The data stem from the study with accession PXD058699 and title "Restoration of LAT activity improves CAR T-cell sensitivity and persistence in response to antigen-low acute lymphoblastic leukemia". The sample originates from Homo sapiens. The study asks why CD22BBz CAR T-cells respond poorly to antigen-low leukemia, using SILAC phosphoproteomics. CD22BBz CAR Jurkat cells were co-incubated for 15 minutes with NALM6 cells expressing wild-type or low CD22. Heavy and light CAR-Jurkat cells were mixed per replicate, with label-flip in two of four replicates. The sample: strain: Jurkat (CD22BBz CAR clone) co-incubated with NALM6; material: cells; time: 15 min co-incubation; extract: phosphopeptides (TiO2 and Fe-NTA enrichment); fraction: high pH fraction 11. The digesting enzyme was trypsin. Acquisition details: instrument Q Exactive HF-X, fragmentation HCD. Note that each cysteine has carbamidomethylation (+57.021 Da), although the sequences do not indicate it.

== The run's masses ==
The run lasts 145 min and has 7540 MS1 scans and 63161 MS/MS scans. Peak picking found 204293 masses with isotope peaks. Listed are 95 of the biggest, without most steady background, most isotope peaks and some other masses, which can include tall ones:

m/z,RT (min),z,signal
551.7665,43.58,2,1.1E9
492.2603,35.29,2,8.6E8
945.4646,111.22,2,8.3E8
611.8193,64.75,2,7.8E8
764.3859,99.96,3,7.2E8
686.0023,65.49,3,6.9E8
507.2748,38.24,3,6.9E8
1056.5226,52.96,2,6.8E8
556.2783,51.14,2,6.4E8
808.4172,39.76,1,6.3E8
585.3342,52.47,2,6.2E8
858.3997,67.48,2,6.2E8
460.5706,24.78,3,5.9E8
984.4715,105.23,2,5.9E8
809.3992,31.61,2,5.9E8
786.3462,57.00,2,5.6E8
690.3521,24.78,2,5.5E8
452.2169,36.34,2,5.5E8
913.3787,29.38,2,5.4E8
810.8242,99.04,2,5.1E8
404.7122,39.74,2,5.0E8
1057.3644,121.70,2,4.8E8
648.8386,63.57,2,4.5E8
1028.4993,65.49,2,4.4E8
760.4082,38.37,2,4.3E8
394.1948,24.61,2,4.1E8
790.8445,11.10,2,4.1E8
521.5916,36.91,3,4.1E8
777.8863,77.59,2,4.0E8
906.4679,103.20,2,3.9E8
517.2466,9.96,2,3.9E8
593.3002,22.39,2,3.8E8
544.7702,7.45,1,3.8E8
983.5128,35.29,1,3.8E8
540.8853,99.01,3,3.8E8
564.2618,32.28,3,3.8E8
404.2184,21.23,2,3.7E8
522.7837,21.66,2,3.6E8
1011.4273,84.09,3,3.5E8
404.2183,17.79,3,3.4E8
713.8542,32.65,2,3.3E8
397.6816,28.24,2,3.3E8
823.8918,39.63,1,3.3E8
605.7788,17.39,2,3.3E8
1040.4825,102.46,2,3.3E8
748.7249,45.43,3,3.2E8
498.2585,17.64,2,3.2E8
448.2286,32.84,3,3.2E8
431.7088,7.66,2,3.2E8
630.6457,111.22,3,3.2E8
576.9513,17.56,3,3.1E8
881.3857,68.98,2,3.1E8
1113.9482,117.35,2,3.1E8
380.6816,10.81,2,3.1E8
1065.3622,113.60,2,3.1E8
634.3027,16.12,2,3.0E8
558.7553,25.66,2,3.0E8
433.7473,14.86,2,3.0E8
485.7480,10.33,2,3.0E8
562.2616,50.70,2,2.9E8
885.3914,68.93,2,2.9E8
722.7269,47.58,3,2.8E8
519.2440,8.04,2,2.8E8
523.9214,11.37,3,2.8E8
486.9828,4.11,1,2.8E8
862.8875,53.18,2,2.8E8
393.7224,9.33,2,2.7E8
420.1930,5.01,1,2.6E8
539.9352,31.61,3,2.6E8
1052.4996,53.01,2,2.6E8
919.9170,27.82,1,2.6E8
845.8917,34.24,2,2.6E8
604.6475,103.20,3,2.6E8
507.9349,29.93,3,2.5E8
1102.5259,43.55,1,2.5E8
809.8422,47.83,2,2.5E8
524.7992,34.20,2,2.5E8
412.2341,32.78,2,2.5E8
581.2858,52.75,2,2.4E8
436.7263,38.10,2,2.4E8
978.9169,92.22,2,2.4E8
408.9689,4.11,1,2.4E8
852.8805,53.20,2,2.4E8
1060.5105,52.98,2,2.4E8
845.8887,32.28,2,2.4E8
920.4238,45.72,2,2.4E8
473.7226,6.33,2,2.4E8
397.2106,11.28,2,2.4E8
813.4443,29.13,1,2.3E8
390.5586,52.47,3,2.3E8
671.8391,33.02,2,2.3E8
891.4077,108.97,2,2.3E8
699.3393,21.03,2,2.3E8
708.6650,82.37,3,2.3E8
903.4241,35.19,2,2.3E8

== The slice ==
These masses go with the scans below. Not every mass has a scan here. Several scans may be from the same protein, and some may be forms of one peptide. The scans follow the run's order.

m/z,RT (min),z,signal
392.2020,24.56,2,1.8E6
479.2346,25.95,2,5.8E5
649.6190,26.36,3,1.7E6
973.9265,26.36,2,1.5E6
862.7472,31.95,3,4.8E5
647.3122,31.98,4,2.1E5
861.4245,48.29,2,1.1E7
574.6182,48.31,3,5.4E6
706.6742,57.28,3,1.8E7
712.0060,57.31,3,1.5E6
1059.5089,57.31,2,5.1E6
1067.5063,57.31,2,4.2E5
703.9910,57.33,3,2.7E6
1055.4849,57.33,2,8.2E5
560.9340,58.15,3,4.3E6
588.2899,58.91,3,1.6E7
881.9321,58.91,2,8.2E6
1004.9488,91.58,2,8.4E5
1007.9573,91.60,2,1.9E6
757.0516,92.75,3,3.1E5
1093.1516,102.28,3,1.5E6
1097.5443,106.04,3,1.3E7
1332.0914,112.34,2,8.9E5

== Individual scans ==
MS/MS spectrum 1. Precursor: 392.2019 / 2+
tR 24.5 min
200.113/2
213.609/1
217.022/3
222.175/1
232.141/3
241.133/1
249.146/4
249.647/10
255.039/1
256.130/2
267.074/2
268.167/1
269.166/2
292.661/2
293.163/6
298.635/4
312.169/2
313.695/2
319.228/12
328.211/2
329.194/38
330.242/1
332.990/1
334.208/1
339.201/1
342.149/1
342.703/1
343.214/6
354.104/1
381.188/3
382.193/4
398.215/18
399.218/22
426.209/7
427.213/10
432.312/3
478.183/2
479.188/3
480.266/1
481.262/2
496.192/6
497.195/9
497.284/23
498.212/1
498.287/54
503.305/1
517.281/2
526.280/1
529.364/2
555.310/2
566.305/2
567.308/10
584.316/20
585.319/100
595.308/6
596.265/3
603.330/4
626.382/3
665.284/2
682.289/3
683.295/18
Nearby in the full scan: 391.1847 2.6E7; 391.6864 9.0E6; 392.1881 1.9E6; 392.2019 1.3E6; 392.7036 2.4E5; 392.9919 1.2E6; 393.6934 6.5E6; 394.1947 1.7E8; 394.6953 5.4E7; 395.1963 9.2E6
Candidates, best first:
#1 SS[Phospho]PLPAK[Label:2H(4)] [very low]
#2 S[Phospho]SPLPAK[Label:2H(4)] [very low]
The site of the modification is ambiguous.
Protein: 7SK snRNA methylphosphate capping enzyme (MEPCE, Q7L2J0), if the peptide is right
Interpreted peaks (first sequence): 222.18 (y2), 319.23 (y3), 432.31 (y4), 529.36 (y5), 255.04 (b2), 343.21 (p-H3PO4 2+)

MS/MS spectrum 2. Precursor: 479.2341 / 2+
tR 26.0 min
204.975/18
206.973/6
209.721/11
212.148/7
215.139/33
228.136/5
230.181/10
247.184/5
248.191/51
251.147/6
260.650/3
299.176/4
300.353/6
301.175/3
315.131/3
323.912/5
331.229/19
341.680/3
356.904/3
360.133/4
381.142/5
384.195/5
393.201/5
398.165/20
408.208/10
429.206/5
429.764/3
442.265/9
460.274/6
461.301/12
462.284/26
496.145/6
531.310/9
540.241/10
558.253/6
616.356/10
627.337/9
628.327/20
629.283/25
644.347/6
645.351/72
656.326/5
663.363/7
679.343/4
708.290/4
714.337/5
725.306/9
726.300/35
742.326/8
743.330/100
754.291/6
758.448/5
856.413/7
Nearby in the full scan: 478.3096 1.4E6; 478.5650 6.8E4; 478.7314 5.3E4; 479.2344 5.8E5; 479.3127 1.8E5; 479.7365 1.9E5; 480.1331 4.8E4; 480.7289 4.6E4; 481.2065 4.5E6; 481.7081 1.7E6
Candidates, best first:
#1 TLNAET[Phospho]PK[Label:2H(4)] [very high]
Protein: 7SK snRNA methylphosphate capping enzyme (MEPCE, Q7L2J0)
Interpreted peaks: 248.19 (y2), 429.21 (y3), 558.25 (y4), 629.28 (y5), 743.33 (y6), 856.41 (y7), 215.14 (b2), 230.18 (y2-H2O), 331.23 (y3-H3PO4), 460.27 (y4-H3PO4), 540.24 (y4-H2O), 531.31 (y5-H3PO4), 645.35 (y6-H3PO4), 726.30 (y6-NH3), 228.14 (internal-LN), 315.13 (internal-NAE), 496.15 (internal-NAET[Phospho])

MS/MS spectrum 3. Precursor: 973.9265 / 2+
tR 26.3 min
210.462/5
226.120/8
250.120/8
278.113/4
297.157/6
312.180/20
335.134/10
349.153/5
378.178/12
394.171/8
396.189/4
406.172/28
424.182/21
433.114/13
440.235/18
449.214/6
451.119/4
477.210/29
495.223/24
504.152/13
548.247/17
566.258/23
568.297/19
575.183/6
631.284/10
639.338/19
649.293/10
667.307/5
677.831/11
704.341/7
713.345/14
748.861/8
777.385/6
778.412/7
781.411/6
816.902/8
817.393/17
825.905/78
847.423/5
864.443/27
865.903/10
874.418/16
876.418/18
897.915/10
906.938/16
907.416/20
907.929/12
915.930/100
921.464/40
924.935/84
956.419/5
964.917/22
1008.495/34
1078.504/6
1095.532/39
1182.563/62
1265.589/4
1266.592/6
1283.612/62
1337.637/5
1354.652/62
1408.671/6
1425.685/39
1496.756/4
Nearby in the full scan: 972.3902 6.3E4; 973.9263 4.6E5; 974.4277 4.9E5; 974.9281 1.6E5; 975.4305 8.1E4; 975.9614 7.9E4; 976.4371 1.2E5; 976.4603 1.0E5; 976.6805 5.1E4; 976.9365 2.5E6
Candidates, best first:
#1 ES[Phospho]PGAAATSSSGPQAQQHR [very high]
Protein: 7SK snRNA methylphosphate capping enzyme (MEPCE, Q7L2J0)
Interpreted peaks: 312.18 (y2), 440.24 (y3), 568.30 (y4), 639.34 (y5), 864.44 (y7), 921.46 (y8), 1008.50 (y9), 1095.53 (y10), 1182.56 (y11), 1283.61 (y12), 1354.65 (y13), 677.83 (y13 2+), 1425.69 (y14), 713.35 (y14 2+), 748.86 (y15 2+), 777.39 (y16 2+), 825.91 (y17 2+), 451.12 (b4), 847.42 (y7-NH3), 1078.50 (y10-NH3), 1265.59 (y12-H2O), 1266.59 (y12-NH3), 1337.64 (y13-NH3), 1408.67 (y14-NH3), 704.34 (y14-H2O 2+), 816.90 (y17-H2O 2+), 817.39 (y17-NH3 2+), 433.11 (b4-H2O), 424.18 (b5-H3PO4), 504.15 (b5-H2O), 495.22 (b6-H3PO4), 575.18 (b6-H2O), 566.26 (b7-H3PO4), 667.31 (b8-H3PO4), 924.94 (p-H3PO4 2+), 964.92 (p-H2O 2+), 226.12 (internal-PQ), 297.16 (internal-PQA)

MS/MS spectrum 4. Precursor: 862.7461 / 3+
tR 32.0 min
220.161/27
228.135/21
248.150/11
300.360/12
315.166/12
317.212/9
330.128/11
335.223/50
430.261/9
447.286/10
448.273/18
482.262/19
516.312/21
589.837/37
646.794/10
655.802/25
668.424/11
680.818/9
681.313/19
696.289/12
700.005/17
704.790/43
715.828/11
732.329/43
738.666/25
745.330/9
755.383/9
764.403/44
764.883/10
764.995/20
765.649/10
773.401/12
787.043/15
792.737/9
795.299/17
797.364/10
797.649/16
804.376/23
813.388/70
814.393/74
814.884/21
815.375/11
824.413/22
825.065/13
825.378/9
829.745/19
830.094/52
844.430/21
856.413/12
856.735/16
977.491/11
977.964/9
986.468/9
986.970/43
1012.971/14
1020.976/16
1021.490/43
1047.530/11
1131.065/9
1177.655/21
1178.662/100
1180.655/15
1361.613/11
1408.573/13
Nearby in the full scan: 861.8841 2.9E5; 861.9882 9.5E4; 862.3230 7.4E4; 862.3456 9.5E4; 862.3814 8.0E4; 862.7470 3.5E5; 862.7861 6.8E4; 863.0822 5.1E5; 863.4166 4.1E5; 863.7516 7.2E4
Candidates, best first:
#1 LNSK[Label:2H(4)]S[Phospho]PESDNHDPGQLDNSK[Label:2H(4)]PSK[Label:2H(4)] [high]
Protein: Sterile alpha motif domain-containing protein 9-like (SAMD9L, Q8IVG5)
Interpreted peaks: 335.22 (y3), 668.42 (y6), 1178.66 (y11), 589.84 (y11 2+), 986.97 (y18 2+), 787.04 (y21 3+), 228.14 (b2), 315.17 (b3), 447.29 (b4), 1408.57 (b12), 704.79 (b12 2+), 220.16 (y2-H2O), 317.21 (y3-H2O), 977.96 (y18-H2O 2+), 1021.49 (y19-H3PO4 2+), 1131.07 (y21-H3PO4 2+), 430.26 (b4-NH3), 516.31 (b5-H3PO4), 655.80 (b12-H3PO4 2+), 830.09 (p-H3PO4 3+), 856.74 (p-H2O 3+)

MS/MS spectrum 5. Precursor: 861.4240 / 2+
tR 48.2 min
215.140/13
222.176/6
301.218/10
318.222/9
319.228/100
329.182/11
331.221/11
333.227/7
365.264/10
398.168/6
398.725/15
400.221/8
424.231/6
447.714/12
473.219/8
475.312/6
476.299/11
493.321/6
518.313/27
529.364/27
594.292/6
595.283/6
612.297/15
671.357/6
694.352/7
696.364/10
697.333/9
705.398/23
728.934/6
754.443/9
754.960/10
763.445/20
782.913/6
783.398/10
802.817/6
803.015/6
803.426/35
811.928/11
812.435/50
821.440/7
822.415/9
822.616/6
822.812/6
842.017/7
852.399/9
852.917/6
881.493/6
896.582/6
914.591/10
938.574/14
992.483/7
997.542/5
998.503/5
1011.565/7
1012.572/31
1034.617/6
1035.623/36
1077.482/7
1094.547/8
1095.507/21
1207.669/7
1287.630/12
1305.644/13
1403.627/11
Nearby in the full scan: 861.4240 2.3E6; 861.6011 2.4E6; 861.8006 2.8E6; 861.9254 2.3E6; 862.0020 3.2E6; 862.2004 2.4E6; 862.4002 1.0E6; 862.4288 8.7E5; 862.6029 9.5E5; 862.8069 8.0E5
Candidates, best first:
#1 TLNAET[Phospho]PK[Label:2H(4)]SS[Phospho]PLPAK[Label:2H(4)] [high]
Protein: 7SK snRNA methylphosphate capping enzyme (MEPCE, Q7L2J0)
Interpreted peaks: 222.18 (y2), 319.23 (y3), 529.36 (y5), 696.36 (y6), 783.40 (y7), 1012.57 (y9), 697.33 (y12 2+), 215.14 (b2), 329.18 (b3), 400.22 (b4), 1403.63 (b12), 301.22 (y3-H2O), 914.59 (y9-H3PO4), 612.30 (b6-H3PO4), 1095.51 (b10-H3PO4), 1305.64 (b12-H3PO4), 812.44 (p-H3PO4 2+), 852.92 (p-NH3 2+), 694.35 (internal-PK[Label:2H(4)]SS[Phospho]PL)

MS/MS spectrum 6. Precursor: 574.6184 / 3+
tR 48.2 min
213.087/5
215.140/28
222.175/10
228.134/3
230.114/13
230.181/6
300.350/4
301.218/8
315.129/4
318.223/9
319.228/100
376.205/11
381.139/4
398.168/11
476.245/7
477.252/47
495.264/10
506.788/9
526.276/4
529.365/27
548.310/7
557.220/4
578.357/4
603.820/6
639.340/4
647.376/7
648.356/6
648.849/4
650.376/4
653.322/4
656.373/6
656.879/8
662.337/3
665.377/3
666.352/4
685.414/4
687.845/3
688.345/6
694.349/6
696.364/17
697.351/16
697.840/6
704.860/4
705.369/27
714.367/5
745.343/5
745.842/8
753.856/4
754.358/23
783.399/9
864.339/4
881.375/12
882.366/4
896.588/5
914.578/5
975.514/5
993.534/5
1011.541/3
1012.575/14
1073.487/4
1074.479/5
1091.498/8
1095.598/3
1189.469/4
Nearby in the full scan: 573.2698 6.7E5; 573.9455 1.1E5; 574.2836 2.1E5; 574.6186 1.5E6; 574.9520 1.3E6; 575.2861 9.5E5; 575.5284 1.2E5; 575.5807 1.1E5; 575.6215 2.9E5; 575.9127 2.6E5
Same neutral mass as scan 5, at another charge and at about the same time. Shared peaks include scan 5's b2, y2, y3, y5, y6, y7 and y9.
Candidates, best first:
#1 TLNAET[Phospho]PK[Label:2H(4)]SS[Phospho]PLPAK[Label:2H(4)] [high]
Protein: 7SK snRNA methylphosphate capping enzyme (MEPCE, Q7L2J0)
Interpreted peaks: 222.18 (y2), 319.23 (y3), 529.37 (y5), 696.36 (y6), 783.40 (y7), 1012.58 (y9), 506.79 (y9 2+), 754.36 (y13 2+), 215.14 (b2), 301.22 (y3-H2O), 685.41 (y7-H3PO4), 1095.60 (y10-H3PO4), 548.31 (y10-H3PO4 2+), 705.37 (y13-H3PO4 2+), 745.84 (y13-NH3 2+), 653.32 (b12-H3PO4 2+), 228.13 (internal-LN), 230.18 (internal-PK[Label:2H(4)]), 315.13 (internal-NAE), 694.35 (internal-PK[Label:2H(4)]SS[Phospho]PL)

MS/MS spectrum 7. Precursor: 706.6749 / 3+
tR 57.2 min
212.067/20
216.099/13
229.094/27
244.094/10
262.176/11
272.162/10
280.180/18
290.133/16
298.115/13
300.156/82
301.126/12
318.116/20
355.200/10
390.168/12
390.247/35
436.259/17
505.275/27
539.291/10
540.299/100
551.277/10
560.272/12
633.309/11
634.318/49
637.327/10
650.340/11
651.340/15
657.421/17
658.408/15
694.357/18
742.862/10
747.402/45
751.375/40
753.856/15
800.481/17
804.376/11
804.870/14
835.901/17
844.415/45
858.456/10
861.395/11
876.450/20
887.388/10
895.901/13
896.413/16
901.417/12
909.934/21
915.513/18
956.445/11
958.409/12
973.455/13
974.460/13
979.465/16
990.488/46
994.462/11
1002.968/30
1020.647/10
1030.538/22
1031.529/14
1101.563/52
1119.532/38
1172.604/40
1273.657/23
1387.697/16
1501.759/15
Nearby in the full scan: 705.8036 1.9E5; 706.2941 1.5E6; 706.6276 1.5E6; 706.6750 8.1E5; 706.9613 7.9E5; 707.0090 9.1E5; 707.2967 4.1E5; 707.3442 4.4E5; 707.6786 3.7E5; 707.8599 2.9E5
Candidates, best first:
#1 LGEMWNNTAADDK[Label:2H(4)]QPYEK[Label:2H(4)] [very high]
Protein: High mobility group protein B1 (HMGB1, P09429)
Interpreted peaks: 280.18 (y2), 540.30 (y4), 800.48 (y6), 915.51 (y7), 1030.54 (y8), 1101.56 (y9), 1172.60 (y10), 1273.66 (y11), 637.33 (y11 2+), 1387.70 (y12), 694.36 (y12 2+), 1501.76 (y13), 751.38 (y13 2+), 844.42 (y14 2+), 909.93 (y15 2+), 974.46 (y16 2+), 1002.97 (y17 2+), 300.16 (b3), 650.34 (y5-H2O), 651.34 (y5-NH3), 742.86 (y13-NH3 2+), 835.90 (y14-NH3 2+), 901.42 (y15-NH3 2+), 994.46 (y17-NH3 2+), 272.16 (a3), 216.10 (internal-NT), 229.09 (internal-NN), 390.17 (internal-PYE)

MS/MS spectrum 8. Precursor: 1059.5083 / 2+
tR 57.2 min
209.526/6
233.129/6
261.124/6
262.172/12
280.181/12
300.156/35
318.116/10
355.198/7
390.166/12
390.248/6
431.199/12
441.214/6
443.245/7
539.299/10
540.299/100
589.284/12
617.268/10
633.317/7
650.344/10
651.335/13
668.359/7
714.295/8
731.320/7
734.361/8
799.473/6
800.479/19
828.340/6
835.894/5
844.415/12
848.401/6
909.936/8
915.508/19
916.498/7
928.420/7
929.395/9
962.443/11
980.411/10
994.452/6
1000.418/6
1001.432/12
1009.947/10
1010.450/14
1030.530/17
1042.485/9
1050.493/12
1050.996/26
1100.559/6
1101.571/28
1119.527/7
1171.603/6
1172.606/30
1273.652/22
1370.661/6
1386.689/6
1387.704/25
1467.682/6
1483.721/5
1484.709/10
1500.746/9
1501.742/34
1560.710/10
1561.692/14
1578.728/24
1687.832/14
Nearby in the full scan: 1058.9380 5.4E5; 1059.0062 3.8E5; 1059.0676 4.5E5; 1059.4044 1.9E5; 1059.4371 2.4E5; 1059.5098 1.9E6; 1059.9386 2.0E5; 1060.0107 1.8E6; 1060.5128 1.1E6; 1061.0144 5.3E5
Same neutral mass as scan 7, in a different charge state and at about the same time. Recurring here: scan 7's y8, y9, y10, y11, y12, y13, y14 2+ and y15 2+.
Candidates, best first:
#1 LGEMWNNTAADDK[Label:2H(4)]QPYEK[Label:2H(4)] [very high]
Protein: High mobility group protein B1 (HMGB1, P09429)
Interpreted peaks: 280.18 (y2), 443.25 (y3), 540.30 (y4), 668.36 (y5), 800.48 (y6), 915.51 (y7), 1030.53 (y8), 1101.57 (y9), 1172.61 (y10), 1273.65 (y11), 1387.70 (y12), 1501.74 (y13), 1687.83 (y14), 844.42 (y14 2+), 909.94 (y15 2+), 300.16 (b3), 431.20 (b4), 731.32 (b6), 1578.73 (b14), 262.17 (y2-H2O), 650.34 (y5-H2O), 651.34 (y5-NH3), 1370.66 (y12-NH3), 1483.72 (y13-H2O), 1484.71 (y13-NH3), 835.89 (y14-NH3 2+), 994.45 (y17-NH3 2+), 714.30 (b6-NH3), 828.34 (b7-NH3), 929.40 (b8-NH3), 1000.42 (b9-NH3), 1560.71 (b14-H2O), 1561.69 (b14-NH3), 1050.49 (p-H2O 2+), 1051.00 (p-NH3 2+), 233.13 (internal-PY-CO), 261.12 (internal-PY), 318.12 (internal-GEM), 390.17 (internal-PYE)

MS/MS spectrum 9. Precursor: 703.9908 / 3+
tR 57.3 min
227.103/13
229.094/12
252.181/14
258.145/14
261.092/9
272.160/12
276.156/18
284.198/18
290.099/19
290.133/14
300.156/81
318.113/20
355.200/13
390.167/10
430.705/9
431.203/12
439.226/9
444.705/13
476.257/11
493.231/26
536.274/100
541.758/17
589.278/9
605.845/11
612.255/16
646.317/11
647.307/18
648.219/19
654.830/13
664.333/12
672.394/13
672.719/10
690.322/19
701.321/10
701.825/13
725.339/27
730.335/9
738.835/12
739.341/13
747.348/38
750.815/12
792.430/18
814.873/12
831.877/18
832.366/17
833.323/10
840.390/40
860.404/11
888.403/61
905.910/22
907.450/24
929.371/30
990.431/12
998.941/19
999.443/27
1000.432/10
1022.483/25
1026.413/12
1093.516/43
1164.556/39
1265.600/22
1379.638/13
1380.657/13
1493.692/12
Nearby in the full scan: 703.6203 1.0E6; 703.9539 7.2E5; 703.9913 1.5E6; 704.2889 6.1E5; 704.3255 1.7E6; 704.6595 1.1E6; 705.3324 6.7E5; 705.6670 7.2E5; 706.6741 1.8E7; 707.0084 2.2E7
Against scan 8, this peptide measures about 8.05 Da lighter. Recurring here: scan 8's b3. Shifted by that mass: that scan's y6 to 792.43, y7 to 907.45, y8 to 1022.48, y9 to 1093.52, y10 to 1164.56.
Candidates, best first:
#1 LGEMWNNTAADDKQPYEK [very high]
Protein: High mobility group protein B1 (HMGB1, P09429)
Interpreted peaks: 276.16 (y2), 536.27 (y4), 664.33 (y5), 792.43 (y6), 907.45 (y7), 1022.48 (y8), 1093.52 (y9), 1164.56 (y10), 1265.60 (y11), 1379.64 (y12), 690.32 (y12 2+), 1493.69 (y13), 747.35 (y13 2+), 840.39 (y14 2+), 905.91 (y15 2+), 998.94 (y17 2+), 300.16 (b3), 258.15 (y2-H2O), 646.32 (y5-H2O), 647.31 (y5-NH3), 738.84 (y13-NH3 2+), 831.88 (y14-NH3 2+), 990.43 (y17-NH3 2+), 999.44 (b9-H2O), 1000.43 (b9-NH3), 272.16 (a3), 229.09 (internal-NN), 261.09 (internal-EM), 318.11 (internal-GEM), 390.17 (internal-PYE), 739.34 (y13-NH3 2+ iso1)

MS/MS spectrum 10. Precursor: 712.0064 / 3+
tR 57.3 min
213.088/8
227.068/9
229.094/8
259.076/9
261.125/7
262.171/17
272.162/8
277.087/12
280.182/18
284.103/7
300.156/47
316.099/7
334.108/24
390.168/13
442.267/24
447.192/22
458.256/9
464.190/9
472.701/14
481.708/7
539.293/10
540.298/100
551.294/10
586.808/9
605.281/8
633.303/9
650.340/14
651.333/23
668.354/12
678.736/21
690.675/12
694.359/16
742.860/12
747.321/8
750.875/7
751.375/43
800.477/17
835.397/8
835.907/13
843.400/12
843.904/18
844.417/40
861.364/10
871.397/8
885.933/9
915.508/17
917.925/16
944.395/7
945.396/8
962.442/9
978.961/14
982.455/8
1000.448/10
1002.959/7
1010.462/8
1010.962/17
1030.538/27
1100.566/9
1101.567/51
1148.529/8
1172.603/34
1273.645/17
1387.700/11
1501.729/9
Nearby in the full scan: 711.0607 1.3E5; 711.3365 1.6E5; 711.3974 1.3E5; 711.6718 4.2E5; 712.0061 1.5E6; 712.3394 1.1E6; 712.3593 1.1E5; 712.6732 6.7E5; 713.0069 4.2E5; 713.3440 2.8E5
Relative to scan 7, the neutral mass is about 15.99 Da heavier. The peaks in common include that scan's y9, y10, y11, y12, y12 2+, y13, y13 2+ and y14 2+. Moved by the same mass, divided by the ion's charge: scan 7's y15 2+ to 917.93, y16 2+ to 982.46, y17 2+ to 1010.96.
Candidates, best first:
#1 LGEM[Oxidation]WNNTAADDK[Label:2H(4)]QPYEK[Label:2H(4)] [very high]
Protein: High mobility group protein B1 (HMGB1, P09429)
Interpreted peaks: 280.18 (y2), 540.30 (y4), 668.35 (y5), 800.48 (y6), 915.51 (y7), 458.26 (y7 2+), 1030.54 (y8), 1101.57 (y9), 551.29 (y9 2+), 1172.60 (y10), 586.81 (y10 2+), 1273.65 (y11), 1387.70 (y12), 694.36 (y12 2+), 1501.73 (y13), 751.38 (y13 2+), 844.42 (y14 2+), 917.93 (y15 2+), 982.46 (y16 2+), 1010.96 (y17 2+), 300.16 (b3), 447.19 (b4), 747.32 (b6), 861.36 (b7), 262.17 (y2-H2O), 650.34 (y5-H2O), 651.33 (y5-NH3), 742.86 (y13-NH3 2+), 835.40 (y14-H2O 2+), 835.91 (y14-NH3 2+), 885.93 (y15-CH4SO 2+), 978.96 (y17-CH4SO 2+), 944.40 (b8-H2O), 945.40 (b8-NH3), 272.16 (a3), 690.68 (p-CH4SO 3+), 229.09 (internal-NN), 259.08 (internal-EM[Oxidation]-H2O), 261.13 (internal-PY), 277.09 (internal-EM[Oxidation]), 316.10 (internal-GEM[Oxidation]-H2O), 334.11 (internal-GEM[Oxidation]), 390.17 (internal-PYE)

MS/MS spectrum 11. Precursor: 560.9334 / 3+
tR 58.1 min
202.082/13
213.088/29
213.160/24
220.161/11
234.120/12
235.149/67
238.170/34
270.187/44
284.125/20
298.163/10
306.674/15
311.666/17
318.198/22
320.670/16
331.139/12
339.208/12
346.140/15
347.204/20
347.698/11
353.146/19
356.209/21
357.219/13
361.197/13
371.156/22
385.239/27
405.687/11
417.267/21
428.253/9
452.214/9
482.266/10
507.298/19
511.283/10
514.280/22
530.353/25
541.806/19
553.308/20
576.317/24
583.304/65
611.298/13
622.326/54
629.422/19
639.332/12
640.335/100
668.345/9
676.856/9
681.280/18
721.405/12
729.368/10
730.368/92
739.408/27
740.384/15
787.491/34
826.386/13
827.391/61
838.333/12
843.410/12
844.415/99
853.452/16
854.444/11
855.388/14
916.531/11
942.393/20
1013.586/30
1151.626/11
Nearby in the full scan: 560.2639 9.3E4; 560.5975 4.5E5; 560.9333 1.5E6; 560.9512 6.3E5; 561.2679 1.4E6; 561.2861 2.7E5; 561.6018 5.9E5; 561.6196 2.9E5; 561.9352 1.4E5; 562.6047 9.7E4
Candidates, best first:
#1 K[Label:2H(4)]HPDASVNFS[Phospho]EFSK[Label:2H(4)] [very high]
Protein: High mobility group protein B1 (HMGB1, P09429)
Interpreted peaks: 238.17 (y2), 385.24 (y3), 514.28 (y4), 681.28 (y5), 942.39 (y7), 270.19 (b2), 482.27 (b4), 553.31 (b5), 640.34 (b6), 320.67 (b6 2+), 739.41 (b7), 853.45 (b8), 220.16 (y2-H2O), 583.30 (y5-H3PO4), 730.37 (y6-H3PO4), 844.42 (y7-H3PO4), 622.33 (b6-H2O), 311.67 (b6-H2O 2+), 361.20 (b7-H2O 2+), 213.09 (internal-PD), 284.13 (internal-PDA), 371.16 (internal-PDAS)

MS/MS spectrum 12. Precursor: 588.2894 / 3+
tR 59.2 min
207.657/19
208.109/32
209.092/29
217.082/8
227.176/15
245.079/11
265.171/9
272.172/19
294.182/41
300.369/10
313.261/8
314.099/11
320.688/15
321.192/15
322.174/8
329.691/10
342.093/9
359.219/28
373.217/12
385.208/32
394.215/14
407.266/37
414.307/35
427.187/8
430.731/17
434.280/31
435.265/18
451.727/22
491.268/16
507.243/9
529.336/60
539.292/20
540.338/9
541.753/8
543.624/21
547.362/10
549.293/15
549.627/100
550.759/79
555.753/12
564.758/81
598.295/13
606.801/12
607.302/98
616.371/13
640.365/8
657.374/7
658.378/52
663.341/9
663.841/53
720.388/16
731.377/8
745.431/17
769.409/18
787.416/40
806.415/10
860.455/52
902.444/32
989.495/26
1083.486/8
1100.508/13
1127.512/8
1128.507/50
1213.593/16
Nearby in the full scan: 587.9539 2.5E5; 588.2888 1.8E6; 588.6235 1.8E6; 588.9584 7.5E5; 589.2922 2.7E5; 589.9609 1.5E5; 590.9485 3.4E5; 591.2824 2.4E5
Candidates, best first:
#1 QPLLLS[Phospho]EDEEDTK[Label:2H(4)]R[Label:13C(6)] [very high]
Protein: Eukaryotic translation initiation factor 3 subunit C-like protein (EIF3CL, B5ME19) (or a close relative)
Interpreted peaks: 313.26 (y2), 414.31 (y3), 207.66 (y3 2+), 529.34 (y4), 265.17 (y4 2+), 658.38 (y5), 329.69 (y5 2+), 787.42 (y6), 394.22 (y6 2+), 902.44 (y7), 451.73 (y7 2+), 640.37 (y5-H2O), 320.69 (y5-H2O 2+), 769.41 (y6-H2O), 385.21 (y6-H2O 2+), 507.24 (y8-H2O 2+), 1100.51 (y9-H3PO4), 550.76 (y9-H3PO4 2+), 1213.59 (y10-H3PO4), 607.30 (y10-H3PO4 2+), 663.84 (y11-H3PO4 2+), 720.39 (y12-H3PO4 2+), 208.11 (b2-H2O), 209.09 (b2-NH3), 321.19 (b3-H2O), 322.17 (b3-NH3), 434.28 (b4-H2O), 435.27 (b4-NH3), 547.36 (b5-H2O), 217.08 (internal-DT), 227.18 (internal-LL), 245.08 (internal-ED)

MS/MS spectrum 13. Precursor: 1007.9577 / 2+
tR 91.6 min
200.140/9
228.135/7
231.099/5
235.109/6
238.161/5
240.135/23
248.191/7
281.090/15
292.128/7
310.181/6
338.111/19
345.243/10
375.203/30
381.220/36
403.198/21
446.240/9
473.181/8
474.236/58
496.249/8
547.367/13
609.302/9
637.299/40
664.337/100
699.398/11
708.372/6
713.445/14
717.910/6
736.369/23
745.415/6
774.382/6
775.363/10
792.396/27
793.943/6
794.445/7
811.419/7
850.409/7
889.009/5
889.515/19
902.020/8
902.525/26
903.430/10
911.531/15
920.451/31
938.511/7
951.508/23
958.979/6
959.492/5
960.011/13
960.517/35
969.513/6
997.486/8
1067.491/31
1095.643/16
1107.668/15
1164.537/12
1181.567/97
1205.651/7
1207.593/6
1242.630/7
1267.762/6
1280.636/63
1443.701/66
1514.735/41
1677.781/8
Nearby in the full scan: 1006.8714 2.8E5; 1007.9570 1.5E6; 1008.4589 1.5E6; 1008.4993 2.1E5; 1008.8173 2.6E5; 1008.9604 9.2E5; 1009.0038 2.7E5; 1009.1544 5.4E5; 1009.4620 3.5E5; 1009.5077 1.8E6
Candidates, best first:
#1 S[Phospho]LGYAYVNFQQPADAER[Label:13C(6)] [very high]
Protein: Polyadenylate-binding protein 1 (PABPC1, P11940) (or a close relative)
Interpreted peaks: 310.18 (y2), 381.22 (y3), 496.25 (y4), 664.34 (y6), 792.40 (y7), 920.45 (y8), 1181.57 (y10), 1280.64 (y11), 1443.70 (y12), 1514.74 (y13), 281.09 (b2), 338.11 (b3), 774.38 (y7-H2O), 775.36 (y7-NH3), 903.43 (y8-NH3), 1164.54 (y10-NH3), 240.14 (b3-H3PO4), 403.20 (b4-H3PO4), 474.24 (b5-H3PO4), 637.30 (b6-H3PO4), 736.37 (b7-H3PO4), 850.41 (b8-H3PO4), 997.49 (b9-H3PO4), 235.11 (internal-YA), 292.13 (internal-GYA)

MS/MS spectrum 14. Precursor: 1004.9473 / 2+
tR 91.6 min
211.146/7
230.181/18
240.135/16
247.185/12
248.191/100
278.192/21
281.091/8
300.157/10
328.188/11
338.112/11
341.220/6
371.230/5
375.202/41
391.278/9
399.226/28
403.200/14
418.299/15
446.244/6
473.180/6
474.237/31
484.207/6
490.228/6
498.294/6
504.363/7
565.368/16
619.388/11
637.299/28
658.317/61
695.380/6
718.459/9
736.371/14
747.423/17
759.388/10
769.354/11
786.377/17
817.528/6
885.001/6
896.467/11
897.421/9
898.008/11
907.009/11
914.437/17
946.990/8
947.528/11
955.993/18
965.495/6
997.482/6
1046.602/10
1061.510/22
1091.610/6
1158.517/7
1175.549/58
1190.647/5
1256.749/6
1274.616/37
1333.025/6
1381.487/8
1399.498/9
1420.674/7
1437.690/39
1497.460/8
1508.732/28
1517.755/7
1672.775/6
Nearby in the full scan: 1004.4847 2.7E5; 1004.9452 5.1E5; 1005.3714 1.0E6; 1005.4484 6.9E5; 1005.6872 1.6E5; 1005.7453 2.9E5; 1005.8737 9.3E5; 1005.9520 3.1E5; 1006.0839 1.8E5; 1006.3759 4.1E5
Against scan 13, this peptide measures about 6.02 Da lighter. The peaks in common include scan 13's b2 and b3. Moved by the same mass: scan 13's y3 to 375.20, y4 to 490.23, y6 to 658.32, y7 to 786.38, y8 to 914.44.
Candidates, best first:
#1 S[Phospho]LGYAYVNFQQPADAER [very high]
Protein: Polyadenylate-binding protein 1 (PABPC1, P11940) (or a close relative)
Interpreted peaks: 375.20 (y3), 490.23 (y4), 658.32 (y6), 786.38 (y7), 914.44 (y8), 1061.51 (y9), 1175.55 (y10), 1274.62 (y11), 1437.69 (y12), 1508.73 (y13), 281.09 (b2), 338.11 (b3), 769.35 (y7-NH3), 897.42 (y8-NH3), 1158.52 (y10-NH3), 240.14 (b3-H3PO4), 403.20 (b4-H3PO4), 474.24 (b5-H3PO4), 637.30 (b6-H3PO4), 736.37 (b7-H3PO4), 997.48 (b9-H3PO4), 484.21 (internal-PADAE)

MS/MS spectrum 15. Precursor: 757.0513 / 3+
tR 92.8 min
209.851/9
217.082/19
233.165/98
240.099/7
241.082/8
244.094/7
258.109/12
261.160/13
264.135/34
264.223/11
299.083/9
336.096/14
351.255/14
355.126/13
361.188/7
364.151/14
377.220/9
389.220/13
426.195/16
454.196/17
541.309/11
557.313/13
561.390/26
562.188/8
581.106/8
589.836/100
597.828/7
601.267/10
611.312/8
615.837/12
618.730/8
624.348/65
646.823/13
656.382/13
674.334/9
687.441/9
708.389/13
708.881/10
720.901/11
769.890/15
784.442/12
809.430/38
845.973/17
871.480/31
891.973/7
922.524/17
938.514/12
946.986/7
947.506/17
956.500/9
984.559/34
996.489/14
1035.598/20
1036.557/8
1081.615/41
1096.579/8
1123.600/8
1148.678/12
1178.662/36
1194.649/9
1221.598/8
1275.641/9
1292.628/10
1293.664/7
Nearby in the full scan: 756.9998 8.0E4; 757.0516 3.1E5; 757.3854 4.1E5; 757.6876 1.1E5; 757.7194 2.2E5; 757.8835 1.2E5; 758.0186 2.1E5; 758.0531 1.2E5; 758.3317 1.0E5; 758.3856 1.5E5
Candidates, best first:
#1 FIQENVFVAANHNGS[Phospho]PLSIK[Label:2H(4)] [high]
Protein: Uridine 5'-monophosphate synthase (UMPS, P11172)
Interpreted peaks: 264.22 (y2), 351.26 (y3), 561.39 (y5), 1221.60 (y11), 1292.63 (y12), 646.82 (y12 2+), 769.89 (y14 2+), 261.16 (b2), 389.22 (b3), 687.44 (y7-H3PO4), 1194.65 (y12-H3PO4), 597.83 (y12-H3PO4 2+), 720.90 (y14-H3PO4 2+), 891.97 (y17-H3PO4 2+), 996.49 (y18-NH3 2+), 233.17 (a2), 361.19 (internal-NVF)

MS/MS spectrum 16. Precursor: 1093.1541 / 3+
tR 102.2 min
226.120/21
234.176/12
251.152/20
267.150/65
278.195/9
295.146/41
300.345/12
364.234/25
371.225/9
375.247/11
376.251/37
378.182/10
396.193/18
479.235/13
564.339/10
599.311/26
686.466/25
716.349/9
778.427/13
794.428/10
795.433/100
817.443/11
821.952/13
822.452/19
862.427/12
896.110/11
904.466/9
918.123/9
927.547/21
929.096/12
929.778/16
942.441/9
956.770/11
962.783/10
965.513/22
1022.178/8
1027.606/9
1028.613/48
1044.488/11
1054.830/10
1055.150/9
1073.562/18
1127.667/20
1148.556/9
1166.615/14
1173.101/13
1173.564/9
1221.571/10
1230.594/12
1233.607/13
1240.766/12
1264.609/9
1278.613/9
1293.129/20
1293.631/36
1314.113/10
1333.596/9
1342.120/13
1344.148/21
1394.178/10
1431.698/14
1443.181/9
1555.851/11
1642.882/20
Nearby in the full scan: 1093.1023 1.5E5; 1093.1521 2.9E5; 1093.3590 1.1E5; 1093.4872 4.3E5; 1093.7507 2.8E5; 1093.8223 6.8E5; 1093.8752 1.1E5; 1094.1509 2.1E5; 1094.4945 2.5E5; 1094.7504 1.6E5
Candidates, best first:
#1 FFTTGS[Phospho]DS[Phospho]ESESSLSGEELVTK[Label:2H(4)]PVGGNYGK[Label:2H(4)] [moderate]
#2 FFTTGS[Phospho]DSES[Phospho]ESSLSGEELVTK[Label:2H(4)]PVGGNYGK[Label:2H(4)] [very low]
The site of the modification is ambiguous.
Protein: Eukaryotic translation initiation factor 3 subunit C-like protein (EIF3CL, B5ME19) (or a close relative)
Interpreted peaks (first sequence): 371.23 (y3), 599.31 (y6), 795.43 (y8), 927.55 (y9), 1028.61 (y10), 1127.67 (y11), 564.34 (y11 2+), 1240.77 (y12), 1555.85 (y15), 778.43 (y15 2+), 1642.88 (y16), 821.95 (y16 2+), 965.51 (y19 2+), 1073.56 (y21 2+), 1221.57 (y23 2+), 295.15 (b2), 396.19 (b3), 1342.12 (y26-H3PO4 2+), 1443.18 (y28-H3PO4 2+), 378.18 (b3-H2O), 479.24 (b4-H2O), 267.15 (a2), 234.18 (internal-TK[Label:2H(4)]), 822.45 (y16 2+ iso1)

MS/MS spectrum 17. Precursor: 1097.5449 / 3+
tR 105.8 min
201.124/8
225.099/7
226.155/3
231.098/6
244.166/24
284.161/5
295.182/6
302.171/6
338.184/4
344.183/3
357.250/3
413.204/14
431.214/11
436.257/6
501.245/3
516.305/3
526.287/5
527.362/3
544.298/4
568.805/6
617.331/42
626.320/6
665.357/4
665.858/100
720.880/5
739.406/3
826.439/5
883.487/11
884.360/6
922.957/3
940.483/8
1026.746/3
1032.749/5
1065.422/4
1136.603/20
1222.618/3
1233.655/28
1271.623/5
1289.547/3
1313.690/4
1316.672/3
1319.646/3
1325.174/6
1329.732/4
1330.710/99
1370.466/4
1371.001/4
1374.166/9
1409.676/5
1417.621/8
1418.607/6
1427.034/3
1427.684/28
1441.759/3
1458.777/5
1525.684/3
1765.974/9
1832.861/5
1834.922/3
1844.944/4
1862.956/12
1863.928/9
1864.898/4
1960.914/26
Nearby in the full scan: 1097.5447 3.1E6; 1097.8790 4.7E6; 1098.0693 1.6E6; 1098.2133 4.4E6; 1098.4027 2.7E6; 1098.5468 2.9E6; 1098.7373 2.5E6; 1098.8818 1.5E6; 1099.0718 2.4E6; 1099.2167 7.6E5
Candidates, best first:
#1 SLTEISTDFDR[Label:13C(6)]SS[Phospho]PPLQPPPVNSLTTENR[Label:13C(6)] [moderate]
#2 SLTEISTDFDR[Label:13C(6)]S[Phospho]SPPLQPPPVNSLTTENR[Label:13C(6)] [very low]
The site of the modification is ambiguous.
Protein: Ubiquitin carboxyl-terminal hydrolase CYLD (CYLD, Q9NQC7)
Interpreted peaks (first sequence): 295.18 (y2), 626.32 (y5), 739.41 (y6), 826.44 (y7), 940.48 (y8), 1136.60 (y10), 568.81 (y10 2+), 1233.66 (y11), 617.33 (y11 2+), 1330.71 (y12), 665.86 (y12 2+), 1458.78 (y13), 1765.97 (y16), 883.49 (y16 2+), 1222.62 (y21 2+), 1374.17 (y24 2+), 201.12 (b2), 302.17 (b3), 431.21 (b4), 544.30 (b5), 1271.62 (b11), 1832.86 (b16), 1960.91 (b17), 1313.69 (y12-NH3), 720.88 (y13-H2O 2+), 1325.17 (y24-H3PO4 2+), 284.16 (b3-H2O), 413.20 (b4-H2O), 526.29 (b5-H2O), 1427.68 (b13-H3PO4), 516.31 (a5), 231.10 (internal-TE), 344.18 (internal-LTE), 436.26 (internal-PPLQ)

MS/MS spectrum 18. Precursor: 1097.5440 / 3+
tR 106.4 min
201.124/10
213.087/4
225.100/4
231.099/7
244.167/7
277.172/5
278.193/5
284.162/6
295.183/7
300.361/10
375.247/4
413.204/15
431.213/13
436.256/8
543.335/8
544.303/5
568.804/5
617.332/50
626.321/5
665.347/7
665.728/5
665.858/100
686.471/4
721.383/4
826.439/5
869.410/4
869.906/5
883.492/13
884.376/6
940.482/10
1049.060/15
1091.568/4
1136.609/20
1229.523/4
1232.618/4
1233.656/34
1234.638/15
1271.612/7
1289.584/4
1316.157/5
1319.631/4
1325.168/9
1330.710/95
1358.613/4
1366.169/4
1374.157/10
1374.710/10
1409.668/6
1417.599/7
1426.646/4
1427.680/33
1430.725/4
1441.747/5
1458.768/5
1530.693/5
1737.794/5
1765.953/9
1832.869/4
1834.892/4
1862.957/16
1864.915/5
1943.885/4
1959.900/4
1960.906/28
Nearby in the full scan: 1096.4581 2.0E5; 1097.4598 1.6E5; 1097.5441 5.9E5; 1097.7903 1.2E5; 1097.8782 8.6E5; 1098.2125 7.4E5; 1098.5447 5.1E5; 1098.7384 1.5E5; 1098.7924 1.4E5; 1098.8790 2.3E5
Candidates, best first:
#1 SLTEISTDFDR[Label:13C(6)]SS[Phospho]PPLQPPPVNSLTTENR[Label:13C(6)] [moderate]
#2 SLTEISTDFDR[Label:13C(6)]S[Phospho]SPPLQPPPVNSLTTENR[Label:13C(6)] [very low]
The site of the modification is ambiguous.
Protein: Ubiquitin carboxyl-terminal hydrolase CYLD (CYLD, Q9NQC7)
Interpreted peaks (first sequence): 295.18 (y2), 626.32 (y5), 826.44 (y7), 940.48 (y8), 1136.61 (y10), 568.80 (y10 2+), 1233.66 (y11), 617.33 (y11 2+), 1330.71 (y12), 665.86 (y12 2+), 1458.77 (y13), 1765.95 (y16), 883.49 (y16 2+), 1091.57 (y19 2+), 1374.16 (y24 2+), 201.12 (b2), 431.21 (b4), 544.30 (b5), 1271.61 (b11), 1832.87 (b16), 1960.91 (b17), 277.17 (y2-H2O), 1441.75 (y13-NH3), 1325.17 (y24-H3PO4 2+), 284.16 (b3-H2O), 413.20 (b4-H2O), 1427.68 (b13-H3PO4), 1943.89 (b17-NH3), 213.09 (internal-TE-H2O), 231.10 (internal-TE), 436.26 (internal-PPLQ)

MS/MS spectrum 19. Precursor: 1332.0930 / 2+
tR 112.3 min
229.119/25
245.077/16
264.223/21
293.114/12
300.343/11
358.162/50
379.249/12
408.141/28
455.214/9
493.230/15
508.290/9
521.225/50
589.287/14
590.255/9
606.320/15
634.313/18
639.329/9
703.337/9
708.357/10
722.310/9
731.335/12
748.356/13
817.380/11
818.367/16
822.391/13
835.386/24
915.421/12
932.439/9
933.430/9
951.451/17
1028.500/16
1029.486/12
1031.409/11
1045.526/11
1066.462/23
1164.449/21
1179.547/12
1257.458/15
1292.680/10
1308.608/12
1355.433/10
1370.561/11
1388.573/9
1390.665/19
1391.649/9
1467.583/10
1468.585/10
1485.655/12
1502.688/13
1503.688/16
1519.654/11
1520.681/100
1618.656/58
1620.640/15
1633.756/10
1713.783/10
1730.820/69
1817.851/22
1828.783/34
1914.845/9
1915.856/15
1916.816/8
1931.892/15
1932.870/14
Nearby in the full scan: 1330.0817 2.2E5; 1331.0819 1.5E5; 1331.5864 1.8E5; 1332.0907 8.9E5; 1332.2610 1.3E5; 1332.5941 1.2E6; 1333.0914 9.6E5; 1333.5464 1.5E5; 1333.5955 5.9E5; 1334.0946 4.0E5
Candidates, best first:
#1 LDEYLNSPLPDEIDENS[Phospho]MEDIK[Label:2H(4)] [very high]
Protein: Chloride intracellular channel protein 4 (CLIC4, Q9Y696)
Interpreted peaks: 264.22 (y2), 379.25 (y3), 508.29 (y4), 639.33 (y5), 1164.45 (y9), 1618.66 (y13), 1828.78 (y15), 229.12 (b2), 358.16 (b3), 521.23 (b4), 634.31 (b5), 748.36 (b6), 835.39 (b7), 932.44 (b8), 1045.53 (b9), 708.36 (y6-H3PO4), 822.39 (y7-H3PO4), 951.45 (y8-H3PO4), 1031.41 (y8-H2O), 1066.46 (y9-H3PO4), 1179.55 (y10-H3PO4), 1308.61 (y11-H3PO4), 1388.57 (y11-H2O), 1520.68 (y13-H3PO4), 1633.76 (y14-H3PO4), 1730.82 (y15-H3PO4), 1817.85 (y16-H3PO4), 1931.89 (y17-H3PO4), 731.34 (b6-NH3), 817.38 (b7-H2O), 818.37 (b7-NH3), 915.42 (b8-NH3), 1028.50 (b9-NH3), 493.23 (a4), 606.32 (a5), 245.08 (internal-DE), 293.11 (internal-EY), 408.14 (internal-DEY), 455.21 (internal-LPDE)

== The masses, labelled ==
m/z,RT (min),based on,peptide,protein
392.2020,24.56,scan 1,SS[Phospho]PLPAK[Label:2H(4)] (only a guess),"MEPCE, if the peptide is right"
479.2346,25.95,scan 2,TLNAET[Phospho]PK[Label:2H(4)],MEPCE
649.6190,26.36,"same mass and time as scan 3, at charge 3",ES[Phospho]PGAAATSSSGPQAQQHR,MEPCE
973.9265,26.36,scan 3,ES[Phospho]PGAAATSSSGPQAQQHR,MEPCE
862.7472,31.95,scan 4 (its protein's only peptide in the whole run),LNSK[Label:2H(4)]S[Phospho]PESDNHDPGQLDNSK[Label:2H(4)]PSK[Label:2H(4)],SAMD9L (rests on one peptide)
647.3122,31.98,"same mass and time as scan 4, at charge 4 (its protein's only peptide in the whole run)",LNSK[Label:2H(4)]S[Phospho]PESDNHDPGQLDNSK[Label:2H(4)]PSK[Label:2H(4)],SAMD9L (rests on one peptide)
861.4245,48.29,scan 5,TLNAET[Phospho]PK[Label:2H(4)]SS[Phospho]PLPAK[Label:2H(4)],MEPCE
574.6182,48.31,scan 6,TLNAET[Phospho]PK[Label:2H(4)]SS[Phospho]PLPAK[Label:2H(4)],MEPCE
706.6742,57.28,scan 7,LGEMWNNTAADDK[Label:2H(4)]QPYEK[Label:2H(4)],HMGB1
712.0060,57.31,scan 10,LGEM[Oxidation]WNNTAADDK[Label:2H(4)]QPYEK[Label:2H(4)],HMGB1
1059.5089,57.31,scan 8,LGEMWNNTAADDK[Label:2H(4)]QPYEK[Label:2H(4)],HMGB1
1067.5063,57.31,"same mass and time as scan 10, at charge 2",LGEM[Oxidation]WNNTAADDK[Label:2H(4)]QPYEK[Label:2H(4)],HMGB1
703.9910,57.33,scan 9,LGEMWNNTAADDKQPYEK,HMGB1
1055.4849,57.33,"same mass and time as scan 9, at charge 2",LGEMWNNTAADDKQPYEK,HMGB1
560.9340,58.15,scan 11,K[Label:2H(4)]HPDASVNFS[Phospho]EFSK[Label:2H(4)],HMGB1
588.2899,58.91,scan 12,QPLLLS[Phospho]EDEEDTK[Label:2H(4)]R[Label:13C(6)],EIF3CL (or a close relative)
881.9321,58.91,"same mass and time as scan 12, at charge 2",QPLLLS[Phospho]EDEEDTK[Label:2H(4)]R[Label:13C(6)],EIF3CL (or a close relative)
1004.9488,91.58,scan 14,S[Phospho]LGYAYVNFQQPADAER,PABPC1 (or a close relative)
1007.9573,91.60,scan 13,S[Phospho]LGYAYVNFQQPADAER[Label:13C(6)],PABPC1 (or a close relative)
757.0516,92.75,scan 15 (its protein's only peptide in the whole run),FIQENVFVAANHNGS[Phospho]PLSIK[Label:2H(4)],UMPS (rests on one peptide)
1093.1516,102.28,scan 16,FFTTGS[Phospho]DS[Phospho]ESESSLSGEELVTK[Label:2H(4)]PVGGNYGK[Label:2H(4)] (site uncertain),EIF3CL (or a close relative)
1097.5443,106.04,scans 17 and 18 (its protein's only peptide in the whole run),SLTEISTDFDR[Label:13C(6)]SS[Phospho]PPLQPPPVNSLTTENR[Label:13C(6)] (site uncertain),CYLD (rests on one peptide)
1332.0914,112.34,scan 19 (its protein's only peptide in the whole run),LDEYLNSPLPDEIDENS[Phospho]MEDIK[Label:2H(4)],CLIC4 (rests on one peptide)

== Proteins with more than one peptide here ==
- Scans 2, 3, 5 and 6: 3 peptides of 7SK snRNA methylphosphate capping enzyme (MEPCE, Q7L2J0). These scans cover residues 68-86 and 208-222 of its 689 residues. Scan 1 may belong here too.
- Scans 7, 8, 9, 10 and 11: 2 peptides of High mobility group protein B1 (HMGB1, P09429). These scans cover residues 30-43 and 129-146 of its 215 residues.
- Scans 12 and 16: 2 peptides of Eukaryotic translation initiation factor 3 subunit C-like protein (EIF3CL, B5ME19). These scans cover residues 4-47 of its 914 residues. Each could also come from a close relative.